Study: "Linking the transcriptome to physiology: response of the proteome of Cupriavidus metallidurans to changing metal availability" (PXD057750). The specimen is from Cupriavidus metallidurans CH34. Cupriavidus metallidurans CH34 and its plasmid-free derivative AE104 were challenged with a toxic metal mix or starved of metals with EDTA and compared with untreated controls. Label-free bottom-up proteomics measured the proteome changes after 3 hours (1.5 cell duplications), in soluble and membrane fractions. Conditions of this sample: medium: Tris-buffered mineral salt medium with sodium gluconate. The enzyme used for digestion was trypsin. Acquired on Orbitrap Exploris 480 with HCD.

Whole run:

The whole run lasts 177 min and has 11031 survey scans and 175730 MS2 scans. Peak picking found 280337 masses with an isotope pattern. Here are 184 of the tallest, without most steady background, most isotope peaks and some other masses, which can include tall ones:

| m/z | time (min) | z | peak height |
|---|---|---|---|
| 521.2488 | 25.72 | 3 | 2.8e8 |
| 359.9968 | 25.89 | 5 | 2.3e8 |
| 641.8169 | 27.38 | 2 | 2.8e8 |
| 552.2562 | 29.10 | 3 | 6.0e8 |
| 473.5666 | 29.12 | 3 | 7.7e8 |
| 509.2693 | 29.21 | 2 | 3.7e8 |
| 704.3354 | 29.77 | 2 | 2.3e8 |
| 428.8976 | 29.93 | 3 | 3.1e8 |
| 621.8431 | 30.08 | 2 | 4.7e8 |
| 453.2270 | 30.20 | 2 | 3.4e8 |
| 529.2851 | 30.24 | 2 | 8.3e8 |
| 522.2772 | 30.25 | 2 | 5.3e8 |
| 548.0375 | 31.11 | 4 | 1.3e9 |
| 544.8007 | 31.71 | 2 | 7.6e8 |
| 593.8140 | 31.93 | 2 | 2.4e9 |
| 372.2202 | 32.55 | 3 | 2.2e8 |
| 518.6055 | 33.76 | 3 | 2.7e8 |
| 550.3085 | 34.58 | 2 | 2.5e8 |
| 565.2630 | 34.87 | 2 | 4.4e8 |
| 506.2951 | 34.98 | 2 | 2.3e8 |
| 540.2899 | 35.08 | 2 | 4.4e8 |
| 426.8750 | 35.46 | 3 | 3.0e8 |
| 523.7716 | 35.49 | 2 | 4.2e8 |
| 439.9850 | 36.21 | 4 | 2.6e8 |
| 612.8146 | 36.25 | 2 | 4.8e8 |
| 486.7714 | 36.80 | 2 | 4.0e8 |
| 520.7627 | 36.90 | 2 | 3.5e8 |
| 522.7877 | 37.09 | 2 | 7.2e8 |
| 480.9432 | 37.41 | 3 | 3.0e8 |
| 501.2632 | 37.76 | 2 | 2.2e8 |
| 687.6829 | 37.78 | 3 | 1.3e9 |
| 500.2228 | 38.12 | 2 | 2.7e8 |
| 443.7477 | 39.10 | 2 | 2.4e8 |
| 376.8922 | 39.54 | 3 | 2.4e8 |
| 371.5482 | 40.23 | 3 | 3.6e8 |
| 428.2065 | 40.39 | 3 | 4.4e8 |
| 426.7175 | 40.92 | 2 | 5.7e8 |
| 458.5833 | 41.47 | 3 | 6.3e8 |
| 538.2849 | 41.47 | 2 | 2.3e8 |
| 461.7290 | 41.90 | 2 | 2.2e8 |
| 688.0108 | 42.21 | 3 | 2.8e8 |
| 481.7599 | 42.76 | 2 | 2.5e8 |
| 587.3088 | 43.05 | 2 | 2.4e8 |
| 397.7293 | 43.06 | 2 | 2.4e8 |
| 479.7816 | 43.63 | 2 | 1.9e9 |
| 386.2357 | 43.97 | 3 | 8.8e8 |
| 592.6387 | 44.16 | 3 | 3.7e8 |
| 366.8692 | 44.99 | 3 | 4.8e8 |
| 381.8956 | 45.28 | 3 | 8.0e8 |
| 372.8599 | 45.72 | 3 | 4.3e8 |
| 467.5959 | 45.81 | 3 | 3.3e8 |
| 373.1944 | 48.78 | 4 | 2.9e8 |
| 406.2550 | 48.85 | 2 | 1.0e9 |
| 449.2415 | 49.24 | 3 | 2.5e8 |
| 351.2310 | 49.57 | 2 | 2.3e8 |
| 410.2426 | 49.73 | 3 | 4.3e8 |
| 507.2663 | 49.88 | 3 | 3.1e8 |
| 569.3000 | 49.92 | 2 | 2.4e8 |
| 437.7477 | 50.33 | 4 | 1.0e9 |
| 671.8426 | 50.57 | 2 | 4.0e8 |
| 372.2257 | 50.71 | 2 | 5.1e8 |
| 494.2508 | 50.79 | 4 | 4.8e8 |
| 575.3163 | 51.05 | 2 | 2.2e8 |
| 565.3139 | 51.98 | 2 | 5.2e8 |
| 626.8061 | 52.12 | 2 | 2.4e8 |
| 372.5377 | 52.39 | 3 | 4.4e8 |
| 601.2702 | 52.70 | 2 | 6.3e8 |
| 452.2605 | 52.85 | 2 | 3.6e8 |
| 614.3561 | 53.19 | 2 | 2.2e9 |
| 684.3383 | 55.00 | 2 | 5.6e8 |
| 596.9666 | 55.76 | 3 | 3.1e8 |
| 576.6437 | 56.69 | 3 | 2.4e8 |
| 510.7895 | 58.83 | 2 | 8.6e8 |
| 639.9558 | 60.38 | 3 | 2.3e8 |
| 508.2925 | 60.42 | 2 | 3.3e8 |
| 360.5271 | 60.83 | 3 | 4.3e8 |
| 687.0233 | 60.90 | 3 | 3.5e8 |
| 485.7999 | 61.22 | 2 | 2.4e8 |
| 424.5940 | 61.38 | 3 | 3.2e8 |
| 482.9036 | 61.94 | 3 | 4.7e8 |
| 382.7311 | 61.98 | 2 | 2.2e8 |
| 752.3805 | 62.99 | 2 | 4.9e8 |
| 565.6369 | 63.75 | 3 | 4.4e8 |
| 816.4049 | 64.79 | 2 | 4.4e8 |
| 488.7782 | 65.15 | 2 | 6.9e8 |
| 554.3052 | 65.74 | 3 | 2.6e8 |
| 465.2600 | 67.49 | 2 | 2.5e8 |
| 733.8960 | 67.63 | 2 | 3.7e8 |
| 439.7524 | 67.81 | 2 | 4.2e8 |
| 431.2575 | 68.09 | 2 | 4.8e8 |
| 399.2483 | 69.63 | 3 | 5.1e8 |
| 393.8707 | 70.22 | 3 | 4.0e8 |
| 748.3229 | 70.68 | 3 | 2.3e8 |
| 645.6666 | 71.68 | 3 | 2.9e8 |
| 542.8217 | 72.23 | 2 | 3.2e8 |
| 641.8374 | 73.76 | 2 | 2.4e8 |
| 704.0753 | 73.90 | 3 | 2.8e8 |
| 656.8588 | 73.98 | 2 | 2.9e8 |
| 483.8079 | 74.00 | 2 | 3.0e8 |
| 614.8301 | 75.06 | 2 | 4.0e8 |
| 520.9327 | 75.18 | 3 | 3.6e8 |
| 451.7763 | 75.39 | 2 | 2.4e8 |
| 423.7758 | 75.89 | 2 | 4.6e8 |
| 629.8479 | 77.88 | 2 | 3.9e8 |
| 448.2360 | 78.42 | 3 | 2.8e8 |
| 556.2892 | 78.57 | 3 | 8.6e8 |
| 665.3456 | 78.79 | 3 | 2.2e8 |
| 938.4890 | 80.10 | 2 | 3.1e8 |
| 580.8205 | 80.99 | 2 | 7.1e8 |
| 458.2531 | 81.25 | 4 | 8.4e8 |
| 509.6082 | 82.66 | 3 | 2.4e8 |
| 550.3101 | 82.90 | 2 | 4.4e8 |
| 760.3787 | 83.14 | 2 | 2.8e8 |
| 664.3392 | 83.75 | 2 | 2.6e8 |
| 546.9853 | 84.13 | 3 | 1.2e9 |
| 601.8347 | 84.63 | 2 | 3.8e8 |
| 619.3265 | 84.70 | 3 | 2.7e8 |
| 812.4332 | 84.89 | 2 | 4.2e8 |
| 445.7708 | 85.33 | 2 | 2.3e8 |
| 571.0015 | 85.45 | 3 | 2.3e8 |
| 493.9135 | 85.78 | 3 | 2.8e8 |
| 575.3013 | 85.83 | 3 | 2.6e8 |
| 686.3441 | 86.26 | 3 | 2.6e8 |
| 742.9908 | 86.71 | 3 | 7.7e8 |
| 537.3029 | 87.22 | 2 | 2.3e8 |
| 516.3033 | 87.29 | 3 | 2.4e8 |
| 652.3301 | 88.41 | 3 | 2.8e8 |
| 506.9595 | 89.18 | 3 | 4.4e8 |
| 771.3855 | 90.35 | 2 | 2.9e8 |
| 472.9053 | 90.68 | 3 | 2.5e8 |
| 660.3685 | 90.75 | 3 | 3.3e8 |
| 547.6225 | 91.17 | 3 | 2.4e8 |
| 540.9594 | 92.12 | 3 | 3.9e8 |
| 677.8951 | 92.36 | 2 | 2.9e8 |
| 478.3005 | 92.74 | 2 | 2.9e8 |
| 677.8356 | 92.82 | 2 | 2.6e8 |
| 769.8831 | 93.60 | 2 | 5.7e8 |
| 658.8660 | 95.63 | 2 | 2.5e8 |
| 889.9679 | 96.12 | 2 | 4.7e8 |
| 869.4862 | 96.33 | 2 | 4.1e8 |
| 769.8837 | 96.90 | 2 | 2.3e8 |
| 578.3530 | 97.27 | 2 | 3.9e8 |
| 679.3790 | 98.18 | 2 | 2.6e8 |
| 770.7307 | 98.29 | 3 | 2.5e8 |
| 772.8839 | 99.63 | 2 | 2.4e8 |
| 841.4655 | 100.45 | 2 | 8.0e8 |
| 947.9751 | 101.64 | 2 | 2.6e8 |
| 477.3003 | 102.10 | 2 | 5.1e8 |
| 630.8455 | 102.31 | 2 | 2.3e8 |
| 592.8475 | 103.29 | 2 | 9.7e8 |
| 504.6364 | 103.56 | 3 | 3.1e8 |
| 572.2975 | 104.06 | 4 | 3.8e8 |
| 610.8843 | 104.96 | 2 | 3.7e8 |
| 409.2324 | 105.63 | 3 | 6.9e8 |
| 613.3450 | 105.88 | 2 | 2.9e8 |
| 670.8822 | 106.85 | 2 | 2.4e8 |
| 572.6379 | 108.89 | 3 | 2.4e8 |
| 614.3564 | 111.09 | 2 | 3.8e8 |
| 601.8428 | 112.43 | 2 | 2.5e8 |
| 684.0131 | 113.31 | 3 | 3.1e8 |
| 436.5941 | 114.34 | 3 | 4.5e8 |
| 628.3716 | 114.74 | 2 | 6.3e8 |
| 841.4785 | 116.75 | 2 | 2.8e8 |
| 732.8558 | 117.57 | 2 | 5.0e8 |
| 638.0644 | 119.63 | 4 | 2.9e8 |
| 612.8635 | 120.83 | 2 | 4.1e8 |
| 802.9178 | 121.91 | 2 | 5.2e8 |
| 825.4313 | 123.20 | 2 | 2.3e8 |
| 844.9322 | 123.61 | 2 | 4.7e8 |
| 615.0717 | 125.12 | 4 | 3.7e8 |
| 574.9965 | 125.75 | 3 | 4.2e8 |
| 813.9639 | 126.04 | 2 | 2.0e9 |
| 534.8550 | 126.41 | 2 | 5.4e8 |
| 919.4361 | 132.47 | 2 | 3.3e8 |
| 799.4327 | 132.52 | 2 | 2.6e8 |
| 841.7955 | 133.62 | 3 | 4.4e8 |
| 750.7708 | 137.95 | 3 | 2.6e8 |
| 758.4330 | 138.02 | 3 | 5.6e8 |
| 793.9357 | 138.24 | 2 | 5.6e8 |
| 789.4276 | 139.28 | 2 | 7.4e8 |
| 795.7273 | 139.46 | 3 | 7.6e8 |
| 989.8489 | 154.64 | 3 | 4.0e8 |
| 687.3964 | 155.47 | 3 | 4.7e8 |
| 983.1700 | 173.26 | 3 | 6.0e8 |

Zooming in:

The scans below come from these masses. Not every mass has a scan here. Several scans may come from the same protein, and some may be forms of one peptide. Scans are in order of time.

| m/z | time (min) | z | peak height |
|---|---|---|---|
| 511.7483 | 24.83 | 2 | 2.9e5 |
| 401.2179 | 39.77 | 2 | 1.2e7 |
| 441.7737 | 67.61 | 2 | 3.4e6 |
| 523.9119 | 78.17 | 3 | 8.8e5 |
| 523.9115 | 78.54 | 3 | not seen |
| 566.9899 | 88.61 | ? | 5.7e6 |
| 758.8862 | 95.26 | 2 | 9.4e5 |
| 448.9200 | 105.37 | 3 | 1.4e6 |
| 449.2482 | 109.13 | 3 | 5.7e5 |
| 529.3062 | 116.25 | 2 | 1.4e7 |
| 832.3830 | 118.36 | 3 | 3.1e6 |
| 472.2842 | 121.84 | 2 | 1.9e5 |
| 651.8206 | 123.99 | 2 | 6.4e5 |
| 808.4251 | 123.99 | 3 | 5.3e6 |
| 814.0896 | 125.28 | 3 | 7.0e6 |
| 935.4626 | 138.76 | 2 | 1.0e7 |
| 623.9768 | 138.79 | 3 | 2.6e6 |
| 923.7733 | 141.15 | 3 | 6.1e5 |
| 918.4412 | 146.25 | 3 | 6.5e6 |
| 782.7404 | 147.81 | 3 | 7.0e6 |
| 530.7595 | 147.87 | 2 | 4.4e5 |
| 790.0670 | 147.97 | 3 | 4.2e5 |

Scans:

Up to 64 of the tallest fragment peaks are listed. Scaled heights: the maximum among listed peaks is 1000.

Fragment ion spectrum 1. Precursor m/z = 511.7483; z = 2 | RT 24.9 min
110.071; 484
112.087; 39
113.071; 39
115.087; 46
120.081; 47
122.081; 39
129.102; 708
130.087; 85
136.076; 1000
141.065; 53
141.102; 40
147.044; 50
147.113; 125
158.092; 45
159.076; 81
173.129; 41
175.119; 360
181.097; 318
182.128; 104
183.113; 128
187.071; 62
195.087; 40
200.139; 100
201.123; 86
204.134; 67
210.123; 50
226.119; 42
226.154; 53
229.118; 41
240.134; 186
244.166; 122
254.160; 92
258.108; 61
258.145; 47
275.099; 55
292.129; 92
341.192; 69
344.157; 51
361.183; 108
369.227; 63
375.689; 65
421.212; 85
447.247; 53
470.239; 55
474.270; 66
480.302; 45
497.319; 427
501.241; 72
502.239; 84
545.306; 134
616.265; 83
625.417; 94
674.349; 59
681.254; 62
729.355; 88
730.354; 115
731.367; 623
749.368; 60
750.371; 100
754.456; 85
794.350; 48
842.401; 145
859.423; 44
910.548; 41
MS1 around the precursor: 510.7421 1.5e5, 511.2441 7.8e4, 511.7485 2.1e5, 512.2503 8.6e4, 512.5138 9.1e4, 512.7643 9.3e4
Fragment assignments:
- 175.119: y1 +R
- 361.183: y3 +AD
- 474.270: y4 +I
- 545.306: y5 +A
- 674.349: y6 +E
- 731.367: y7 +G
- 859.423: y8 +Q
- 292.129: b2 +YQ
- 158.092: y1-NH3
- 344.157: y3-NH3
- 842.401: y8-NH3
- 421.212: y8-H2O++
- 275.099: b2-NH3
- 258.108: int GEA
- 112.087: imm R-NH3
- 136.076: imm Y
Top candidate: YQGEAIADR
How sure: 99%

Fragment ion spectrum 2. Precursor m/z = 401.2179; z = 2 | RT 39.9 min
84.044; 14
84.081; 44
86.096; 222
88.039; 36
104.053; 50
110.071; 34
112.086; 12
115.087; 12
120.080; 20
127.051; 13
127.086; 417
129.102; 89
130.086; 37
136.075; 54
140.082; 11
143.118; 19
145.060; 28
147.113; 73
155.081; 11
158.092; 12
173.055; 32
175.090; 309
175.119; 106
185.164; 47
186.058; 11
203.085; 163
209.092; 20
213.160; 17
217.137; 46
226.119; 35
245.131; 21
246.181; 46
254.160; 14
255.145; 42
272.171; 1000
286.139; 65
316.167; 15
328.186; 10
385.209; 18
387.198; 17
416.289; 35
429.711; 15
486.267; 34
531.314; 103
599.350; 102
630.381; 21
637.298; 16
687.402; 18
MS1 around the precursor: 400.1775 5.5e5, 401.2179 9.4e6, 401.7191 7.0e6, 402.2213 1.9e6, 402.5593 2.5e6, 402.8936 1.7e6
Fragment assignments:
- 175.119: y1 +R
- 272.171: y2 +P
- 387.198: y3 +D
- 486.267: y4 +V
- 599.350: y5 +L
- 203.085: b2 +AM
- 316.167: b3 +L
- 158.092: y1-NH3
- 254.160: y2-H2O
- 255.145: y2-NH3
- 175.090: a2
- 185.164: int LV-CO
- 213.160: int LV
- 217.137: int ML-CO
- 245.131: int ML
- 328.186: int LVD
- 86.096: imm L/I
- 88.039: imm D
- 104.053: imm M
- 112.086: imm R-NH3
Top candidate: AMLVDPR
How sure: 99%
Apparently also in the isolation window: DGVDGLVK/2 at m/z 401.72, with y1 147.113, b2 173.055, y2 246.181, y4 416.289, y5 531.314, y6 630.381, y7 687.402

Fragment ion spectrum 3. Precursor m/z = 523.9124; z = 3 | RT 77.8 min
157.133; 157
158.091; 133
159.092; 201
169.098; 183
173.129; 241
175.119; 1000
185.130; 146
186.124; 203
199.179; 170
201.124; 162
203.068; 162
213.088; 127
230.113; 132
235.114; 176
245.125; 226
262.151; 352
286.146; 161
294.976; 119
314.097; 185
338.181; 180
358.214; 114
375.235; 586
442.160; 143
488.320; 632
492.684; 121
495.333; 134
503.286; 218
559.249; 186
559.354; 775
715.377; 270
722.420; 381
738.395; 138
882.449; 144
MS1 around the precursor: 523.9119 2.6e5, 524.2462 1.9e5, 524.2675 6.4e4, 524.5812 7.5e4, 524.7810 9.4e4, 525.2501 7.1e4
Fragment assignments:
- 175.119: y1 +R
- 262.151: y2 +S
- 375.235: y3 +L
- 488.320: y4 +L
- 559.354: y5 +A
- 722.420: y6 +Y
- 882.449: y7 +C(cam)
- 158.091: y1-NH3
- 245.125: y2-NH3
- 314.097: b3-H2O
- 442.160: b4-H2O
- 203.068: a2
- 157.133: int AL-CO
- 173.129: int LS-CO
- 185.130: int AL
- 201.124: int LS
- 230.113: int TQ
Top candidate: DDTQVEC(cam)YALLSR
How sure: 99%

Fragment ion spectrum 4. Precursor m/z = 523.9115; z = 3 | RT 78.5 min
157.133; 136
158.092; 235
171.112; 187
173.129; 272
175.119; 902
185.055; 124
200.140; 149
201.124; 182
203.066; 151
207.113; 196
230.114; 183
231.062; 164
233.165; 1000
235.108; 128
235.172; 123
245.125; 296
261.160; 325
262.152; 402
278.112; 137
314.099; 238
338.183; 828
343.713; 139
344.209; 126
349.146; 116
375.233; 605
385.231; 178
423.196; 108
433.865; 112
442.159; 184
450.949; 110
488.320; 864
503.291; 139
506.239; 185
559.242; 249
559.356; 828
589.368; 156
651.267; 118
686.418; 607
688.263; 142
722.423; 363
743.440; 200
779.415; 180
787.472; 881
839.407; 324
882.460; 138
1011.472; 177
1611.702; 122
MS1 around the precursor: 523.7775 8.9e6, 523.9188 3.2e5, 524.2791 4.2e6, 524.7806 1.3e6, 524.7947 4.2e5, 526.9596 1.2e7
The same precursor as scan 3. The peaks in common include scan 3's y1, y2, y3, y4, y5, y6 and y7.
Fragment assignments:
- 175.119: y1 +R
- 262.152: y2 +S
- 375.233: y3 +L
- 488.320: y4 +L
- 559.356: y5 +A
- 722.423: y6 +Y
- 882.460: y7 +C(cam)
- 231.062: b2 +DD
- 559.242: b5 +TQV
- 158.092: y1-NH3
- 245.125: y2-NH3
- 314.099: b3-H2O
- 442.159: b4-H2O
- 203.066: a2
- 173.129: int LS-CO
- 201.124: int LS
- 207.113: int YA-CO
- 230.114: int TQ
- 235.108: int YA
Top candidate: DDTQVEC(cam)YALLSR
How sure: 99%

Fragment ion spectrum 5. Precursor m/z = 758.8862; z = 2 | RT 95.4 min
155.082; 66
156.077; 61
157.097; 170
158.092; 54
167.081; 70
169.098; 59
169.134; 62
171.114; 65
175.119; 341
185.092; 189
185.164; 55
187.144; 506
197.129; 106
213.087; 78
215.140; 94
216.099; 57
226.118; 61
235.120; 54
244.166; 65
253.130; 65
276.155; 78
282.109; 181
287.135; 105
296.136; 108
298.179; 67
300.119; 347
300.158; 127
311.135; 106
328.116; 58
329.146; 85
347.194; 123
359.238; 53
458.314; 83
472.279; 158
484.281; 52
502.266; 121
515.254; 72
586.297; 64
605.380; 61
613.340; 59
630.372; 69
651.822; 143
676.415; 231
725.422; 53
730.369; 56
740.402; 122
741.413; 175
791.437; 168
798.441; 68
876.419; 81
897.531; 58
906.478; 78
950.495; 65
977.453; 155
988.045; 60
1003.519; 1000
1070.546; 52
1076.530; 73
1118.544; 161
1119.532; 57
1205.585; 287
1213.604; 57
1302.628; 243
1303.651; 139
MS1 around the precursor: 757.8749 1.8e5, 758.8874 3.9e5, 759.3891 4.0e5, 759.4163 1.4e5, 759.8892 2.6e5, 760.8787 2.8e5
Fragment assignments:
- 175.119: y1 +R
- 359.238: y3 +AL
- 458.314: y4 +V
- 605.380: y5 +F
- 676.415: y6 +A
- 791.437: y7 +D
- 906.478: y8 +D
- 1003.519: y9 +P
- 502.266: y9++
- 1118.544: y10 +D
- 1205.585: y11 +S
- 1302.628: y12 +P
- 651.822: y12++
- 215.140: b2 +TI
- 158.092: y1-NH3
- 197.129: b2-H2O
- 187.144: a2
- 157.097: int PS-CO
- 167.081: int PS-H2O
- 171.114: int VA
- 185.092: int PS
- 213.087: int DP
- 282.109: int PSD-H2O
- 298.179: int IPS
- 300.119: int PSD
- 328.116: int DPD
Top candidate: TIPSDPDDAFVALR
How sure: 99%

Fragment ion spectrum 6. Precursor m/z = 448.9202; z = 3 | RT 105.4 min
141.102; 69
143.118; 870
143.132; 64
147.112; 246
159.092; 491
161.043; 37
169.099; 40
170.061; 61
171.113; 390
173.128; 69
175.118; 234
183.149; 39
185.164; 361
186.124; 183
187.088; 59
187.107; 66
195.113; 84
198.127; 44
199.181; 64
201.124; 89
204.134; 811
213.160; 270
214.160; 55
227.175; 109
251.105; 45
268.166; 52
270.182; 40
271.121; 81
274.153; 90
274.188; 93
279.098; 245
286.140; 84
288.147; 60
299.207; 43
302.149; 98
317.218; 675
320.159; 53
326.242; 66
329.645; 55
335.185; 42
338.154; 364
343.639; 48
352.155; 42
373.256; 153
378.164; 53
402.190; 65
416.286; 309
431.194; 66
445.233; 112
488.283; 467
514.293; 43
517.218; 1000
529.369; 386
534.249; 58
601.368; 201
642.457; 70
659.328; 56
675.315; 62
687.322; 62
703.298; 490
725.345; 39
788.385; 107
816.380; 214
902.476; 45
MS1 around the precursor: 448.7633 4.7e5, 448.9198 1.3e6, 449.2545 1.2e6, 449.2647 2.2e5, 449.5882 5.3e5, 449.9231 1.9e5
Fragment assignments:
- 147.112: y1 +K
- 204.134: y2 +G
- 317.218: y3 +L
- 416.286: y4 +V
- 529.369: y5 +L
- 642.457: y6 +L
- 288.147: b2 +MR
- 402.190: b3 +N
- 517.218: b4 +D
- 703.298: b5 +W
- 352.155: b5++
- 816.380: b6 +L
- 186.124: y2-H2O
- 187.107: y2-NH3
- 299.207: y3-H2O
- 271.121: b2-NH3
- 343.639: b5-NH3++
- 788.385: a6
- 143.118: int LG-CO
- 171.113: int LG
- 185.164: int LV-CO
- 199.181: int LL-CO
- 213.160: int LV
- 227.175: int LL
- 270.182: int VLG
- 326.242: int LLV
- 159.092: imm W
Top candidate: MRNDWLLVLGK
How sure: 99%

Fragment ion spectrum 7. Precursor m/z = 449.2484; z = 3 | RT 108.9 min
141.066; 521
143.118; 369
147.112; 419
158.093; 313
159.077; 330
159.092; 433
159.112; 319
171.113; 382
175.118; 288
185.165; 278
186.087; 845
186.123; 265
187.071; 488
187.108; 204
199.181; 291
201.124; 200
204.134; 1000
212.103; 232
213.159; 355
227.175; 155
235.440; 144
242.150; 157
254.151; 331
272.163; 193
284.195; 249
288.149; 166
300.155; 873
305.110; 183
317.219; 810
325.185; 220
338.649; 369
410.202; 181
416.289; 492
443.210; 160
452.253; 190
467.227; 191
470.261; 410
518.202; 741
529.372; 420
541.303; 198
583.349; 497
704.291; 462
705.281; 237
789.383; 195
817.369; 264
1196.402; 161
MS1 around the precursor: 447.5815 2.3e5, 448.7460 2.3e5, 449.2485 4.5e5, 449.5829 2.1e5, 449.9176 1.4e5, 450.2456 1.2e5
Relative to scan 6, this peptide measures about 0.98 Da heavier. Shared peaks include scan 6's b2, y1, y2, y3, y4 and y5. Moved by the same mass: scan 6's b4 to 518.202, b5 to 704.291, b6 to 817.369.
Fragment assignments:
- 147.112: y1 +K
- 204.134: y2 +G
- 317.219: y3 +L
- 159.112: y3++
- 416.289: y4 +V
- 529.372: y5 +L
- 288.149: b2 +MR
- 518.202: b4 +N(deam)D
- 704.291: b5 +W
- 817.369: b6 +L
- 186.123: y2-H2O
- 187.108: y2-NH3
- 159.092: imm W
Top candidate: MRN(deam)DWLLVLGK
How sure: 98%

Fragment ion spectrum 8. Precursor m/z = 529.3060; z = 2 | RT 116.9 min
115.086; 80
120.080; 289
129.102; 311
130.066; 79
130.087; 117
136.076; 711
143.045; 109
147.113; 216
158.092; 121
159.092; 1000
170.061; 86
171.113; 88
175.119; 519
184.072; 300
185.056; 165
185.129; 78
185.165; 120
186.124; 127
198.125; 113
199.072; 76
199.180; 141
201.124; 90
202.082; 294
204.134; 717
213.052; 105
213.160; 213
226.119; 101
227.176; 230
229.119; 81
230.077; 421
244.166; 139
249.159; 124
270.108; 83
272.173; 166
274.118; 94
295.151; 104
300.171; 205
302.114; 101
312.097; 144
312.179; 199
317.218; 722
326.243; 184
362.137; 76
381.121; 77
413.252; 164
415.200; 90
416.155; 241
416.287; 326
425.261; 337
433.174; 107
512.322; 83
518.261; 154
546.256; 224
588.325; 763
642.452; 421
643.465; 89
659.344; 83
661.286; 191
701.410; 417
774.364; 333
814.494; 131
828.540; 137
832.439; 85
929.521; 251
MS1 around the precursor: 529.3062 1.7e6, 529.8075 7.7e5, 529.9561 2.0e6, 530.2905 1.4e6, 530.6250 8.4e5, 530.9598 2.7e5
Relative to scan 6, the neutral mass is about 287.14 Da lighter. The peaks in common include that scan's y1, y2, y3, y4 and y6. Shifted by that mass: that scan's b4 to 230.077 (b2 here), b5 to 416.155 (b3 here).
Fragment assignments:
- 147.113: y1 +K
- 204.134: y2 +G
- 317.218: y3 +L
- 416.287: y4 +V
- 642.452: y6 +LL
- 828.540: y7 +W
- 230.077: b2 +ND
- 416.155: b3 +W
- 129.102: y1-H2O
- 130.087: y1-NH3
- 186.124: y2-H2O
- 213.052: b2-NH3
- 202.082: a2
- 326.243: int LLV
- 413.252: int WLL
- 415.200: int DWL
- 512.322: int WLLV
- 159.092: imm W
Top candidate: NDWLLVLGK
How sure: 99%

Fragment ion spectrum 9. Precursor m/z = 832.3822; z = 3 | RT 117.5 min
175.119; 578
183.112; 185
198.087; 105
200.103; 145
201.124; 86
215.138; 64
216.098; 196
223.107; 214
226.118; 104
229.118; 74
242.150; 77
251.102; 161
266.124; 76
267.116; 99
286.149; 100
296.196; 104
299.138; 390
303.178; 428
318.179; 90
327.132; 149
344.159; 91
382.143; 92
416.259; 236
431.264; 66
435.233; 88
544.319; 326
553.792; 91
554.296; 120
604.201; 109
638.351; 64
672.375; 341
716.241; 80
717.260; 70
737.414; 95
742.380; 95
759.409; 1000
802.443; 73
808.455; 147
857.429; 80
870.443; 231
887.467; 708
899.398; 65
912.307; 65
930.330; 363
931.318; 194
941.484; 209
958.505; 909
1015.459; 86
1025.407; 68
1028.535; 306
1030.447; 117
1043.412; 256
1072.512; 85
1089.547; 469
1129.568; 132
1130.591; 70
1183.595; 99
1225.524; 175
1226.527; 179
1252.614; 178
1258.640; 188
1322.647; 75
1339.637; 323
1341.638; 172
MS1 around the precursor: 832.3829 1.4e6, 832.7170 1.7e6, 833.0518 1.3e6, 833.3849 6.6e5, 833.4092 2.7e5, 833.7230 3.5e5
Fragment assignments:
- 175.119: y1 +R
- 303.178: y2 +Q
- 416.259: y3 +I
- 544.319: y4 +Q
- 672.375: y5 +Q
- 759.409: y6 +S
- 887.467: y7 +Q
- 958.505: y8 +A
- 1089.547: y9 +M
- 1252.614: y10 +Y
- 1339.637: y11 +S
- 327.132: b2 +YY
- 716.241: b6
- 930.330: b8 +VD
- 1043.412: b9 +L
- 286.149: y2-NH3
- 742.380: y6-NH3
- 870.443: y7-NH3
- 435.233: y7-H2O++
- 941.484: y8-NH3
- 1072.512: y9-NH3
- 912.307: b8-H2O
- 1025.407: b9-H2O
- 1225.524: b11-H2O
- 299.138: a2
- 183.112: int IS-H2O
- 198.087: int QS-H2O
- 200.103: int AQ
- 201.124: int IS
- 216.098: int QS
- 223.107: int SY-CO
- 229.118: int DL
- 242.150: int QI
- 251.102: int SY
- 344.159: int QSQ
- 382.143: int SYM
- 1226.527: b11-H2O isotope
Top candidate: YYGDGC(cam)VDLISYMAQSQQIQR
How sure: 99%

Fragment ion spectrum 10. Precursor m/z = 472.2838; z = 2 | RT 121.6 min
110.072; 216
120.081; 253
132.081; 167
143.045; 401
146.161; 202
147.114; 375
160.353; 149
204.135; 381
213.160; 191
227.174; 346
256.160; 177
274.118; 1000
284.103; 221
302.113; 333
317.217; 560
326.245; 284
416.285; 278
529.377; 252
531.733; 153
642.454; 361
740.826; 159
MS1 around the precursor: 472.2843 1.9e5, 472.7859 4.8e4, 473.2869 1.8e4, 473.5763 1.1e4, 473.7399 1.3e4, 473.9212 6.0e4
Against scan 8, the neutral mass is about 114.04 Da lighter. The peaks in common include that scan's y1, y2, y3, y4 and y6. Shifted by that mass: scan 8's b3 to 302.113 (b2 here).
Fragment assignments:
- 147.114: y1 +K
- 204.135: y2 +G
- 317.217: y3 +L
- 416.285: y4 +V
- 529.377: y5 +L
- 642.454: y6 +L
- 302.113: b2 +DW
- 284.103: b2-H2O
- 274.118: a2
- 213.160: int LV
- 227.174: int LL
- 326.245: int LLV
Top candidate: DWLLVLGK
How sure: 99%

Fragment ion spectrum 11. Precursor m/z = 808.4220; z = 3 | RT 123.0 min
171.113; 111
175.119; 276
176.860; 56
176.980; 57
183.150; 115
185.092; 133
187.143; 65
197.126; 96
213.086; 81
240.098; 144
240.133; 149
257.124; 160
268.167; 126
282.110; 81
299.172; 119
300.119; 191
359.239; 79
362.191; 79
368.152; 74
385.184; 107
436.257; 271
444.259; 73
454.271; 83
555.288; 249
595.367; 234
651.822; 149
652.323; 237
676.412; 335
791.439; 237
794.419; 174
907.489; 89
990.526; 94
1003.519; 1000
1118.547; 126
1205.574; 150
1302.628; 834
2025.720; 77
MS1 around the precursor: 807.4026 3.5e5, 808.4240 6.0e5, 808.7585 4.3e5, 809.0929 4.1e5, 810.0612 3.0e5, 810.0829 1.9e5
Relative to scan 5, the neutral mass is about 906.49 Da heavier. Recurring here: scan 5's y3, y6, y7, y9, y10, y11, y12 and y12++.
Fragment assignments:
- 175.119: y1 +R
- 359.239: y3 +AL
- 676.412: y6 +AFV
- 791.439: y7 +D
- 1003.519: y9 +PD
- 1118.547: y10 +D
- 1205.574: y11 +S
- 1302.628: y12 +P
- 651.822: y12++
- 171.113: b2 +AV
- 299.172: b3 +Q
- 555.288: b5 +QQ
- 794.419: b8 +PAA
- 907.489: b9 +L
- 990.526: b10-H2O
- 185.092: int PS
- 213.086: int DP
- 240.133: int PAA
- 257.124: int QQ
- 282.110: int PSD-H2O
- 300.119: int PSD
- 385.184: int QQQ
- 652.323: y12++ isotope
Top candidate: AVQQQPAALTIPSDPDDAFVALR
How sure: 99%

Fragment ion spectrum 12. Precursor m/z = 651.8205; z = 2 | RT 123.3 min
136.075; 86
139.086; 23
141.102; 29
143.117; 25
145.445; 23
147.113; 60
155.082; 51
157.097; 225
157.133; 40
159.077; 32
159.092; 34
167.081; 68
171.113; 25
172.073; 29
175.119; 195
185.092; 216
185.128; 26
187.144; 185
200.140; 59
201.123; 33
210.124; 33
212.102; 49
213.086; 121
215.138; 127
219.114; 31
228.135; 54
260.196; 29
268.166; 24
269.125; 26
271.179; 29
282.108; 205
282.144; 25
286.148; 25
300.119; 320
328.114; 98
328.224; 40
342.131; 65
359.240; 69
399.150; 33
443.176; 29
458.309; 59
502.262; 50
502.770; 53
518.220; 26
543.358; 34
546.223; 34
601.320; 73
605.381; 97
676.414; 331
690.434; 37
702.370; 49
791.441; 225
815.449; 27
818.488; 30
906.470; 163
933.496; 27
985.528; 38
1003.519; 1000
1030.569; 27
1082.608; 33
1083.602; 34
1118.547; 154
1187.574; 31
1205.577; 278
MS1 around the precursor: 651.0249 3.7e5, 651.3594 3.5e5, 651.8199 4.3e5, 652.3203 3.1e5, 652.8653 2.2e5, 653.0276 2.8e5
Compared with scan 5, this peptide measures about 214.13 Da lighter. Shared peaks include scan 5's y5, y6, y7, y8, y9, y9++, y10 and y11.
Fragment assignments:
- 175.119: y1 +R
- 359.240: y3 +AL
- 458.309: y4 +V
- 605.381: y5 +F
- 676.414: y6 +A
- 791.441: y7 +D
- 906.470: y8 +D
- 1003.519: y9 +P
- 502.262: y9++
- 1118.547: y10 +D
- 1205.577: y11 +S
- 185.092: b2 +PS
- 300.119: b3 +D
- 271.179: y2-NH3
- 1187.574: y11-H2O
- 167.081: b2-H2O
- 282.108: b3-H2O
- 157.097: a2
- 143.117: int VA-CO
- 157.133: int AL-CO
- 171.113: int VA
- 185.128: int AL
- 213.086: int DP
- 219.114: int AF
- 328.114: int DPD
- 399.150: int PDDA
Top candidate: PSDPDDAFVALR
How sure: 99%

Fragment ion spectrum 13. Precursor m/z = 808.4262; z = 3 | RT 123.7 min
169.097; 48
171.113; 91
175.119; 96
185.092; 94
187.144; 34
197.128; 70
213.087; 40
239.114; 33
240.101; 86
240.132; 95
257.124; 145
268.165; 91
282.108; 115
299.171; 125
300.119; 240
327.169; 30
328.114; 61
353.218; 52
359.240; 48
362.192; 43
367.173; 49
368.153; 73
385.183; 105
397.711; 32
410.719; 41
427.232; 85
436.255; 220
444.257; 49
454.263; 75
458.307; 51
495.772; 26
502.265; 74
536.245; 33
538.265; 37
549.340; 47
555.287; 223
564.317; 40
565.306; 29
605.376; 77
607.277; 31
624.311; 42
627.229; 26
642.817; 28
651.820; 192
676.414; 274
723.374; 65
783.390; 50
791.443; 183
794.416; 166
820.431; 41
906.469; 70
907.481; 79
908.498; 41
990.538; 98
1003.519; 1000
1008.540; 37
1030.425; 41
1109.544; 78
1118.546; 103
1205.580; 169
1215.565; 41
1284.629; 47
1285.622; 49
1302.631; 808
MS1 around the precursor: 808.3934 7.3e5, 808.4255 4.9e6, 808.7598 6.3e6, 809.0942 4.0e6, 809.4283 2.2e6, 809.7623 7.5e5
The same precursor as scan 11. Recurring here: scan 11's y3, y6, y7, y9, y10, y11, y12 and y12++.
Fragment assignments:
- 175.119: y1 +R
- 359.240: y3 +AL
- 458.307: y4 +V
- 605.376: y5 +F
- 676.414: y6 +A
- 791.443: y7 +D
- 906.469: y8 +D
- 1003.519: y9 +P
- 502.265: y9++
- 1118.546: y10 +D
- 1205.580: y11 +S
- 1302.631: y12 +P
- 651.820: y12++
- 171.113: b2 +AV
- 299.171: b3 +Q
- 427.232: b4 +Q
- 555.287: b5 +Q
- 723.374: b7 +PA
- 794.416: b8 +A
- 1008.540: b10 +LT
- 1284.629: y12-H2O
- 642.817: y12-H2O++
- 538.265: b5-NH3
- 990.538: b10-H2O
- 169.097: int PA
- 185.092: int PS
- 213.087: int DP
- 257.124: int QQ
- 282.108: int PSD-H2O
- 300.119: int PSD
- 328.114: int DPD
- 353.218: int PAAL
- 385.183: int QQQ
- 454.263: int PAALT
- 627.229: int PSDPDD
- 1285.622: y12-H2O isotope
Top candidate: AVQQQPAALTIPSDPDDAFVALR
How sure: 99%

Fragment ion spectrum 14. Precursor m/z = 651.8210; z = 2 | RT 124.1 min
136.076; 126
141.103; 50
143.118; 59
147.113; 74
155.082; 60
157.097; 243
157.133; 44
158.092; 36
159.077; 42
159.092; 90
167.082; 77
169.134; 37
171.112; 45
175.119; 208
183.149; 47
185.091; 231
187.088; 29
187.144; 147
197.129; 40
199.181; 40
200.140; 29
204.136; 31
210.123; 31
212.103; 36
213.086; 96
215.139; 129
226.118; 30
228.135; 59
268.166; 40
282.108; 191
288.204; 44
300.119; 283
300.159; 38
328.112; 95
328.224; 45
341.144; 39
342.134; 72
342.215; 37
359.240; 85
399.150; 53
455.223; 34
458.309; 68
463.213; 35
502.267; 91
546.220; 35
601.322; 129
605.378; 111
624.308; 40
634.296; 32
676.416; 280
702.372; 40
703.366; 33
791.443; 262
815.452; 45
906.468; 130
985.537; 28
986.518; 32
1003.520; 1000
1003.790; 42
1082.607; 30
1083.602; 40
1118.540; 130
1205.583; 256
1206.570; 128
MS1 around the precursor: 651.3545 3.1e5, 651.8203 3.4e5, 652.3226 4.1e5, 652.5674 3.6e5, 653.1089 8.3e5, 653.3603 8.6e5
The same precursor as scan 12. Recurring here: scan 12's y5, y6, y7, y8, y9, y9++, y10 and y11.
Fragment assignments:
- 175.119: y1 +R
- 288.204: y2 +L
- 359.240: y3 +A
- 458.309: y4 +V
- 605.378: y5 +F
- 676.416: y6 +A
- 791.443: y7 +D
- 906.468: y8 +D
- 1003.520: y9 +P
- 502.267: y9++
- 1118.540: y10 +D
- 1205.583: y11 +S
- 185.091: b2 +PS
- 300.119: b3 +D
- 158.092: y1-NH3
- 342.215: y3-NH3
- 167.082: b2-H2O
- 282.108: b3-H2O
- 157.097: a2
- 143.118: int VA-CO
- 171.112: int VA
- 213.086: int DP
- 328.112: int DPD
- 399.150: int PDDA
- 546.220: int PDDAF
Top candidate: PSDPDDAFVALR
How sure: 99%

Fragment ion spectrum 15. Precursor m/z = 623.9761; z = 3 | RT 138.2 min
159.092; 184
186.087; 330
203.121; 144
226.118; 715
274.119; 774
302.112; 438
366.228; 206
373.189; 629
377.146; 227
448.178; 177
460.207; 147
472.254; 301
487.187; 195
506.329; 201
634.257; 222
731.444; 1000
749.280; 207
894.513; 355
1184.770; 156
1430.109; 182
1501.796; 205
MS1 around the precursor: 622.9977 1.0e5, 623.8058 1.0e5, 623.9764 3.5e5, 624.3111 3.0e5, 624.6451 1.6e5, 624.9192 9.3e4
Fragment assignments:
- 506.329: y4
- 731.444: y6 +PQ
- 366.228: y6++
- 894.513: y7 +Y
- 302.112: b2 +DW
- 487.187: b4 +AN
- 634.257: b5 +F
- 749.280: b6 +D
- 274.119: a2
- 186.087: int AN
- 226.118: int PQ
- 377.146: int NFD
- 448.178: int ANFD
- 472.254: int PQFV
- 159.092: imm W
Top candidate: DWANFDVQYPQFVLK
How sure: 99%

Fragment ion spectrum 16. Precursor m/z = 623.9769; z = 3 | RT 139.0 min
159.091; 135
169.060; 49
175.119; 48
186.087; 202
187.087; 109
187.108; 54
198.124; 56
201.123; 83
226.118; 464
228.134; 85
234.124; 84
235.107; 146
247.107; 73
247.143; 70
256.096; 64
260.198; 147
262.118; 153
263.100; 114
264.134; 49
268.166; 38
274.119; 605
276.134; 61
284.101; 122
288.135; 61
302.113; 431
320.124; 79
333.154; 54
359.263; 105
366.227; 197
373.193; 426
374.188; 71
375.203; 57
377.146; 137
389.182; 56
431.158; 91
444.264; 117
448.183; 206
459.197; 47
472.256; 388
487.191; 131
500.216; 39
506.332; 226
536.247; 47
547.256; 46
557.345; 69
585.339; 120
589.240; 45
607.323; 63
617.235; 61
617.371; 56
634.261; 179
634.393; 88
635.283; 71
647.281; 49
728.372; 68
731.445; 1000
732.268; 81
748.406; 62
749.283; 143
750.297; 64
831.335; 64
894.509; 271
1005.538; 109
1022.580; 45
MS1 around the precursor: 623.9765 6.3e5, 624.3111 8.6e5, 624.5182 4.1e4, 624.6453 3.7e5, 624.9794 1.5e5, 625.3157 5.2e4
The same precursor as scan 15. Shared peaks include scan 15's b2, b4, b5, b6, y4, y6, y6++ and y7.
Fragment assignments:
- 260.198: y2 +LK
- 359.263: y3 +V
- 506.332: y4 +F
- 634.393: y5 +Q
- 731.445: y6 +P
- 366.227: y6++
- 894.509: y7 +Y
- 1022.580: y8 +Q
- 302.113: b2 +DW
- 487.191: b4 +AN
- 634.261: b5 +F
- 749.283: b6 +D
- 617.371: y5-NH3
- 1005.538: y8-NH3
- 284.101: b2-H2O
- 617.235: b5-NH3
- 732.268: b6-NH3
- 831.335: b7-NH3
- 274.119: a2
- 459.197: a4
- 186.087: int AN
- 198.124: int PQ-CO
- 226.118: int PQ
- 228.134: int VQ
- 234.124: int NF-CO
- 235.107: int FD-CO
- 247.143: int FV
- 262.118: int NF
- 263.100: int FD
- 276.134: int QF
- 333.154: int ANF
- 375.203: int QFV
- 377.146: int NFD
- 389.182: int QYP
- 448.183: int ANFD
- 472.256: int PQFV
- 536.247: int YPQF
- 585.339: int PQFVL
- 159.091: imm W
Top candidate: DWANFDVQYPQFVLK
How sure: 99%

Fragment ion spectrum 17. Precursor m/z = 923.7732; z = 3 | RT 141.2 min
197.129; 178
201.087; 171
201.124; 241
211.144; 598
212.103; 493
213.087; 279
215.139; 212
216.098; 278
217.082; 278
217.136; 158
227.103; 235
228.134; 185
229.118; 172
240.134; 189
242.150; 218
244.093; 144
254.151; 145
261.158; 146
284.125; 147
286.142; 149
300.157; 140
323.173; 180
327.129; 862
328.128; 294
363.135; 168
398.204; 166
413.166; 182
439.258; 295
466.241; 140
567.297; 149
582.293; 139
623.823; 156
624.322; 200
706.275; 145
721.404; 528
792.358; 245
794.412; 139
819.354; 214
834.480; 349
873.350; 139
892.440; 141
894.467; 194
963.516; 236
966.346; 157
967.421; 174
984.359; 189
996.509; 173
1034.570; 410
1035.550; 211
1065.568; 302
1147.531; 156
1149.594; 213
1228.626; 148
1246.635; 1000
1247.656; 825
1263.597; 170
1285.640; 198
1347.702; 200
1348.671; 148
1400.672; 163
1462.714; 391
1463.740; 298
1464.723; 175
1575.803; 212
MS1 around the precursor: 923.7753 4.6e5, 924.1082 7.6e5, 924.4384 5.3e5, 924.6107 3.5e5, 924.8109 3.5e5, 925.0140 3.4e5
Fragment assignments:
- 721.404: y6
- 834.480: y7 +I
- 963.516: y8 +E
- 1034.570: y9 +A
- 1149.594: y10 +D
- 1246.635: y11 +P
- 623.823: y11++
- 1347.702: y12 +T
- 1462.714: y13 +D
- 1575.803: y14 +I
- 216.098: b2 +SQ
- 363.135: b3 +M(ox)
- 984.359: b9
- 1228.626: y11-H2O
- 966.346: b9-H2O
- 284.125: int PDA
- 413.166: int PDAE
- 439.258: int PLID
- 624.322: y11++ isotope
Top candidate: SQM(ox)FDSSGQPLIDTPDAEISAFLQR
How sure: 99%

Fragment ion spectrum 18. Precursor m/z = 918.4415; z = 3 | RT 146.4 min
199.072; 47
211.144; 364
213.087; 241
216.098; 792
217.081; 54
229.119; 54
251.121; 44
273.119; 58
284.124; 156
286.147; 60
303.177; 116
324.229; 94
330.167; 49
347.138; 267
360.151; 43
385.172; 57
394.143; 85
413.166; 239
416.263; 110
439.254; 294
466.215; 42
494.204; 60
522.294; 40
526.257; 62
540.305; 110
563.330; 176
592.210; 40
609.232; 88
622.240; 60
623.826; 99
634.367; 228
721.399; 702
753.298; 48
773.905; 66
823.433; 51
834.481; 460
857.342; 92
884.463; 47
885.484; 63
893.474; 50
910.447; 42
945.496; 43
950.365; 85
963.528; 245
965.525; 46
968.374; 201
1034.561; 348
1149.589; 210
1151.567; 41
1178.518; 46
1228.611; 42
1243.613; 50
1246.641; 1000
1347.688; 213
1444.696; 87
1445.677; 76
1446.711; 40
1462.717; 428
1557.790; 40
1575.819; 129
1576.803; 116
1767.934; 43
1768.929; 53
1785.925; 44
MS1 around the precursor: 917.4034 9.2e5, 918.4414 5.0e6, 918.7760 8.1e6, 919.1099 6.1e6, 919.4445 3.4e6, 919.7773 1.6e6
Compared with scan 17, this peptide measures about 16.00 Da lighter. Recurring here: scan 17's y7, y8, y9, y10, y11, y11++, y12 and y13. Moved by the same mass: that scan's b3 to 347.138, b9 to 968.374.
Fragment assignments:
- 303.177: y2 +QR
- 416.263: y3 +L
- 563.330: y4 +F
- 634.367: y5 +A
- 721.399: y6 +S
- 834.481: y7 +I
- 963.528: y8 +E
- 1034.561: y9 +A
- 1149.589: y10 +D
- 1246.641: y11 +P
- 623.826: y11++
- 1347.688: y12 +T
- 1462.717: y13 +D
- 1785.925: y16 +PLI
- 893.474: y16++
- 216.098: b2 +SQ
- 347.138: b3 +M
- 494.204: b4 +F
- 609.232: b5 +D
- 968.374: b9
- 1178.518: b11 +PL
- 286.147: y2-NH3
- 1444.696: y13-H2O
- 1445.677: y13-NH3
- 1557.790: y14-H2O
- 1767.934: y16-H2O
- 884.463: y16-H2O++
- 199.072: b2-NH3
- 592.210: b5-NH3
- 950.365: b9-H2O
- 211.144: int PL
- 213.087: int PD
- 217.081: int DT
- 229.119: int ID
- 273.119: int SGQ
- 284.124: int PDA
- 324.229: int PLI
- 330.167: int IDT
- 360.151: int SSGQ
- 385.172: int TPDA
- 394.143: int MFD
- 413.166: int PDAE
- 439.254: int PLID
- 540.305: int PLIDT
- 1768.929: y16-H2O isotope
Top candidate: SQMFDSSGQPLIDTPDAEISAFLQR
How sure: 99%

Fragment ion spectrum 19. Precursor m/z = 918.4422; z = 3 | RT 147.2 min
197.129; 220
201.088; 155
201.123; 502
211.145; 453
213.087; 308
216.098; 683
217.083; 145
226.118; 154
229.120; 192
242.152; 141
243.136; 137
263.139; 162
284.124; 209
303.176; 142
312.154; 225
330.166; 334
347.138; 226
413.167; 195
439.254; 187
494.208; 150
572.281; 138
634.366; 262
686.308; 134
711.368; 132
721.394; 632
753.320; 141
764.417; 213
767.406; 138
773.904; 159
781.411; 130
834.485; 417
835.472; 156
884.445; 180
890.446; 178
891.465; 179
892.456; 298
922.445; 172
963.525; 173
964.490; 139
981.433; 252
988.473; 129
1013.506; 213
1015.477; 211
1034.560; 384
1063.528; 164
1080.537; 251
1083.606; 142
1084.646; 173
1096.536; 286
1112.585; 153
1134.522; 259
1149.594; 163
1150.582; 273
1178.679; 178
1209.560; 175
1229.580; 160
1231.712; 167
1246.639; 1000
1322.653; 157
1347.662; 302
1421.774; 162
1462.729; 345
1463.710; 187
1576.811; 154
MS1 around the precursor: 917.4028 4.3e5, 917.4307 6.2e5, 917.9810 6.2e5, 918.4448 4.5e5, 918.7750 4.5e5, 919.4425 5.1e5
Same precursor as scan 18. Shared peaks include that scan's y5, y6, y7, y8, y9, y10, y11 and y13.
Fragment assignments:
- 303.176: y2 +QR
- 634.366: y5 +AFL
- 721.394: y6 +S
- 834.485: y7 +I
- 963.525: y8 +E
- 1034.560: y9 +A
- 1149.594: y10 +D
- 1246.639: y11 +P
- 1462.729: y13 +DT
- 216.098: b2 +SQ
- 347.138: b3 +M
- 494.208: b4 +F
- 284.124: int PDA
- 312.154: int IDT-H2O
- 330.166: int IDT
- 413.167: int PDAE
- 439.254: int PLID
Top candidate: SQMFDSSGQPLIDTPDAEISAFLQR
How sure: 99%

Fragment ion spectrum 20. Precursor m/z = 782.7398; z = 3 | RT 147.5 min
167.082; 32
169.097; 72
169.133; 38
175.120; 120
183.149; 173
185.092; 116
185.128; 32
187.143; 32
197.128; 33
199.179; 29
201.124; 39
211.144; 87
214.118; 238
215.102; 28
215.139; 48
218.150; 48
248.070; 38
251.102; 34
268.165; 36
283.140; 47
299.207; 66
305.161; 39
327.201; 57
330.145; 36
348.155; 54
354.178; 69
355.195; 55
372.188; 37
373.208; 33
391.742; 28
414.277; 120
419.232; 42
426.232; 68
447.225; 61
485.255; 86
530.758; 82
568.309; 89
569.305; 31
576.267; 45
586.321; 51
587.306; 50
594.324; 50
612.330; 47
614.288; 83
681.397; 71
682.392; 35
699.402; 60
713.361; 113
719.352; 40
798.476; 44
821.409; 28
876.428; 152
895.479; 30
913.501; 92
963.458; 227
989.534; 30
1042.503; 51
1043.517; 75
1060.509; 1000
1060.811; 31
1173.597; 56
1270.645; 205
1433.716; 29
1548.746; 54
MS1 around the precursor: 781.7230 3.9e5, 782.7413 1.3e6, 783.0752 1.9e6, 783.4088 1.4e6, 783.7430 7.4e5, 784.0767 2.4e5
Fragment assignments:
- 175.120: y1 +R
- 485.255: y3 +YF
- 614.288: y4 +E
- 713.361: y5 +V
- 876.428: y6 +Y
- 963.458: y7 +S
- 1060.509: y8 +P
- 530.758: y8++
- 587.306: y9++ +I
- 1270.645: y10 +P
- 1433.716: y11 +Y
- 1548.746: y12 +D
- 214.118: b3 +AAA
- 327.201: b4 +I
- 586.321: b7 +SAT
- 699.402: b8 +L
- 798.476: b9 +V
- 913.501: b10 +D
- 1173.597: b12 +YP
- 305.161: y2-NH3
- 1042.503: y8-H2O
- 568.309: b7-H2O
- 681.397: b8-H2O
- 895.479: b10-H2O
- 299.207: a4
- 167.082: int PS-H2O
- 183.149: int PI-CO
- 185.092: int PS
- 185.128: int AI
- 187.143: int TL-CO
- 197.128: int TL-H2O
- 201.124: int IS
- 211.144: int PI
- 215.102: int VD
- 215.139: int TL
- 251.102: int SY
- 330.145: int PSY-H2O
- 348.155: int PSY
- 373.208: int ISAT
- 447.225: int PSYV
- 576.267: int PSYVE
Top candidate: AAAISATLVDYPIPSYVEYFR
How sure: 99%

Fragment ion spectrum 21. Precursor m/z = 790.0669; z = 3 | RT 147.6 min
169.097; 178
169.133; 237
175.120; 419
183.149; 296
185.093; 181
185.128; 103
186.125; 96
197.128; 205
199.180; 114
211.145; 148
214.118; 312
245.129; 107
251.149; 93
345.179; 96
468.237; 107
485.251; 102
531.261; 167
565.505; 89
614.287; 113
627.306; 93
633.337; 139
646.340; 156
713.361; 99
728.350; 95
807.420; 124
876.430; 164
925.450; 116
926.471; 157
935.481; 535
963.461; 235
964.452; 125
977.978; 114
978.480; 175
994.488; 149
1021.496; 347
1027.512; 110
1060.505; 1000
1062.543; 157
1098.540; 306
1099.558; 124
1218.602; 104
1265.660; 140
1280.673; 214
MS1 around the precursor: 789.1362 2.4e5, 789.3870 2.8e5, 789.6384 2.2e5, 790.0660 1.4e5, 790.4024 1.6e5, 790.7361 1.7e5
Against scan 20, this peptide measures about 21.98 Da heavier. Shared peaks include scan 20's b3, y1, y3, y4, y5, y6, y7 and y8. Moved by the same mass: scan 20's b10 to 935.481.
Fragment assignments:
- 175.120: y1 +R
- 485.251: y3 +YF
- 614.287: y4 +E
- 713.361: y5 +V
- 876.430: y6 +Y
- 963.461: y7 +S
- 1060.505: y8 +P
- 977.978: y16++
- 1021.496: y17++ +S
- 214.118: b3 +AAA
- 935.481: b10
- 1098.540: b11 +Y
- 627.306: y10-NH3++
- 186.125: a3
- 183.149: int PI-CO
- 185.093: int PS
- 185.128: int AI
- 211.145: int PI
- 978.480: y16++ isotope
Top candidate: AAAISATLVDYPIPSYVEYFR with a sodium ion in place of a proton (+21.982 Da); the site is not settled
How sure: 90%

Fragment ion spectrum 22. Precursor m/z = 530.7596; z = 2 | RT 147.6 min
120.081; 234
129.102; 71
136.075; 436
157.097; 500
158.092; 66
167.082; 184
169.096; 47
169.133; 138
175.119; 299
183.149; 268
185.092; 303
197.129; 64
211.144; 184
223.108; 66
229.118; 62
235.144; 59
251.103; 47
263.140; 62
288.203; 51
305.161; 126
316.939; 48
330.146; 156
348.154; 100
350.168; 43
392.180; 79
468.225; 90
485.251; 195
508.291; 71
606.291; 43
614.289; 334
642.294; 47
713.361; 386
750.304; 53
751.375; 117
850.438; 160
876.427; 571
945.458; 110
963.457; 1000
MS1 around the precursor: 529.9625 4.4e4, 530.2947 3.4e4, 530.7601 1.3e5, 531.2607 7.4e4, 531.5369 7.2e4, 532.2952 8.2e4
Against scan 20, the neutral mass is about 1285.69 Da lighter. Shared peaks include scan 20's y1, y3, y4, y5, y6 and y7.
Fragment assignments:
- 175.119: y1 +R
- 485.251: y3 +YF
- 614.289: y4 +E
- 713.361: y5 +V
- 876.427: y6 +Y
- 963.457: y7 +S
- 185.092: b2 +PS
- 348.154: b3 +Y
- 158.092: y1-NH3
- 305.161: y2-NH3
- 468.225: y3-NH3
- 167.082: b2-H2O
- 330.146: b3-H2O
- 157.097: a2
- 223.108: int SY-CO
- 229.118: int VE
- 235.144: int YV-CO
- 251.103: int SY
- 263.140: int YV
- 392.180: int YVE
- 120.081: imm F
- 136.075: imm Y
Top candidate: PSYVEYFR
How sure: 99%

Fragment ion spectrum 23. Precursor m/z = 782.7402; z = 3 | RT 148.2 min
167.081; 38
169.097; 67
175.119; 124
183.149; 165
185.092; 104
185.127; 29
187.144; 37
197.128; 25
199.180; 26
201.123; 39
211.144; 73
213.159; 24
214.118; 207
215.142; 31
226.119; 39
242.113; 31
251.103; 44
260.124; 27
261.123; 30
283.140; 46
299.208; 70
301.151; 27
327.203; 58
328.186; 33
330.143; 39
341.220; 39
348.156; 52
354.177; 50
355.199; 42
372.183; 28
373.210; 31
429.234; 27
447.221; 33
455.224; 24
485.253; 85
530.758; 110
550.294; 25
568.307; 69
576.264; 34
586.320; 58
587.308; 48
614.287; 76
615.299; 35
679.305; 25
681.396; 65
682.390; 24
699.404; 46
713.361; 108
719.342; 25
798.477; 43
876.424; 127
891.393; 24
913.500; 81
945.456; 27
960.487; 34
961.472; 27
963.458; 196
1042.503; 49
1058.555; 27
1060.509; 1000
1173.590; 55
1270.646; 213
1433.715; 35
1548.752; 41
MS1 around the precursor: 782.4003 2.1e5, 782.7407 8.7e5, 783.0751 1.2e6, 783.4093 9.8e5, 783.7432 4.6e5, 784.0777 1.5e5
The same precursor as scan 20. Recurring here: scan 20's y4, y5, y6, y7, y8, y8++, y10 and y11.
Fragment assignments:
- 175.119: y1 +R
- 485.253: y3 +YF
- 614.287: y4 +E
- 713.361: y5 +V
- 876.424: y6 +Y
- 963.458: y7 +S
- 1060.509: y8 +P
- 530.758: y8++
- 1173.590: y9 +I
- 1270.646: y10 +P
- 1433.715: y11 +Y
- 214.118: b3 +AAA
- 327.203: b4 +I
- 586.320: b7 +SAT
- 699.404: b8 +L
- 798.477: b9 +V
- 913.500: b10 +D
- 1042.503: y8-H2O
- 568.307: b7-H2O
- 681.396: b8-H2O
- 1058.555: b11-H2O
- 299.208: a4
- 167.081: int PS-H2O
- 183.149: int PI-CO
- 185.092: int PS
- 185.127: int AI
- 201.123: int IS
- 211.144: int PI
- 213.159: int LV
- 242.113: int SAT-H2O
- 251.103: int SY
- 260.124: int SAT
- 261.123: int YP
- 328.186: int LVD
- 330.143: int PSY-H2O
- 348.156: int PSY
- 373.210: int ISAT
- 429.234: int TLVD
- 447.221: int PSYV
- 576.264: int PSYVE
Top candidate: AAAISATLVDYPIPSYVEYFR
How sure: 99%

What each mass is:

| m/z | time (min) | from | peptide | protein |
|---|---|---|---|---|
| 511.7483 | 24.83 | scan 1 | YQGEAIADR | Soluble lytic murein transglycosylase (Q1LS14) |
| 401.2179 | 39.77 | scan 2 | AMLVDPR | Soluble lytic murein transglycosylase (Q1LS14) |
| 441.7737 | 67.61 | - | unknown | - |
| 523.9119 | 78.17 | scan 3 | DDTQVEC(cam)YALLSR | Soluble lytic murein transglycosylase (Q1LS14) |
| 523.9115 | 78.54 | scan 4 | DDTQVEC(cam)YALLSR | Soluble lytic murein transglycosylase (Q1LS14) |
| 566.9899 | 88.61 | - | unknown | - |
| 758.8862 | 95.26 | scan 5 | TIPSDPDDAFVALR | Soluble lytic murein transglycosylase (Q1LS14) |
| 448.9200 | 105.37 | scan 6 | MRNDWLLVLGK | Soluble lytic murein transglycosylase (Q1LS14) |
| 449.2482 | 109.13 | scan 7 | MRN(deam)DWLLVLGK | Soluble lytic murein transglycosylase (Q1LS14) |
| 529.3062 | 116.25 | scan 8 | NDWLLVLGK | Soluble lytic murein transglycosylase (Q1LS14) |
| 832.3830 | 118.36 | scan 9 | YYGDGC(cam)VDLISYMAQSQQIQR | Soluble lytic murein transglycosylase (Q1LS14) |
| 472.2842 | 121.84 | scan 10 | DWLLVLGK | Soluble lytic murein transglycosylase (Q1LS14) |
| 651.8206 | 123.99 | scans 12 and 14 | PSDPDDAFVALR | Soluble lytic murein transglycosylase (Q1LS14) |
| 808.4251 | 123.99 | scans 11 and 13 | AVQQQPAALTIPSDPDDAFVALR | Soluble lytic murein transglycosylase (Q1LS14) |
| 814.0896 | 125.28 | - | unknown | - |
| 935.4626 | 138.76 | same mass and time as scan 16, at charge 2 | DWANFDVQYPQFVLK | Soluble lytic murein transglycosylase (Q1LS14) |
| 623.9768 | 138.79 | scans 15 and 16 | DWANFDVQYPQFVLK | Soluble lytic murein transglycosylase (Q1LS14) |
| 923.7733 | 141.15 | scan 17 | SQM(ox)FDSSGQPLIDTPDAEISAFLQR | Soluble lytic murein transglycosylase (Q1LS14) |
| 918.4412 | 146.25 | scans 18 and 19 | SQMFDSSGQPLIDTPDAEISAFLQR | Soluble lytic murein transglycosylase (Q1LS14) |
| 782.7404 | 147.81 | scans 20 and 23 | AAAISATLVDYPIPSYVEYFR | Soluble lytic murein transglycosylase (Q1LS14) |
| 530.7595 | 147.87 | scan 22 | PSYVEYFR | Soluble lytic murein transglycosylase (Q1LS14) |
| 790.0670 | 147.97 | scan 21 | AAAISATLVDYPIPSYVEYFR plus a sodium ion in place of a proton (+21.982 Da), site not determined | Soluble lytic murein transglycosylase (Q1LS14) |

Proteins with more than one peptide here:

- Scans 1, 2, 3, 4, 5, 6, 7, 8, 9, 10, 11, 12, 13, 14, 15, 16, 17, 18, 19, 20, 21, 22 and 23: 14 peptides of Soluble lytic murein transglycosylase (Rmet_0176, Q1LS14). These scans cover residues 39-61, 72-92, 95-139, 142-169 and 182-209 of its 655 residues.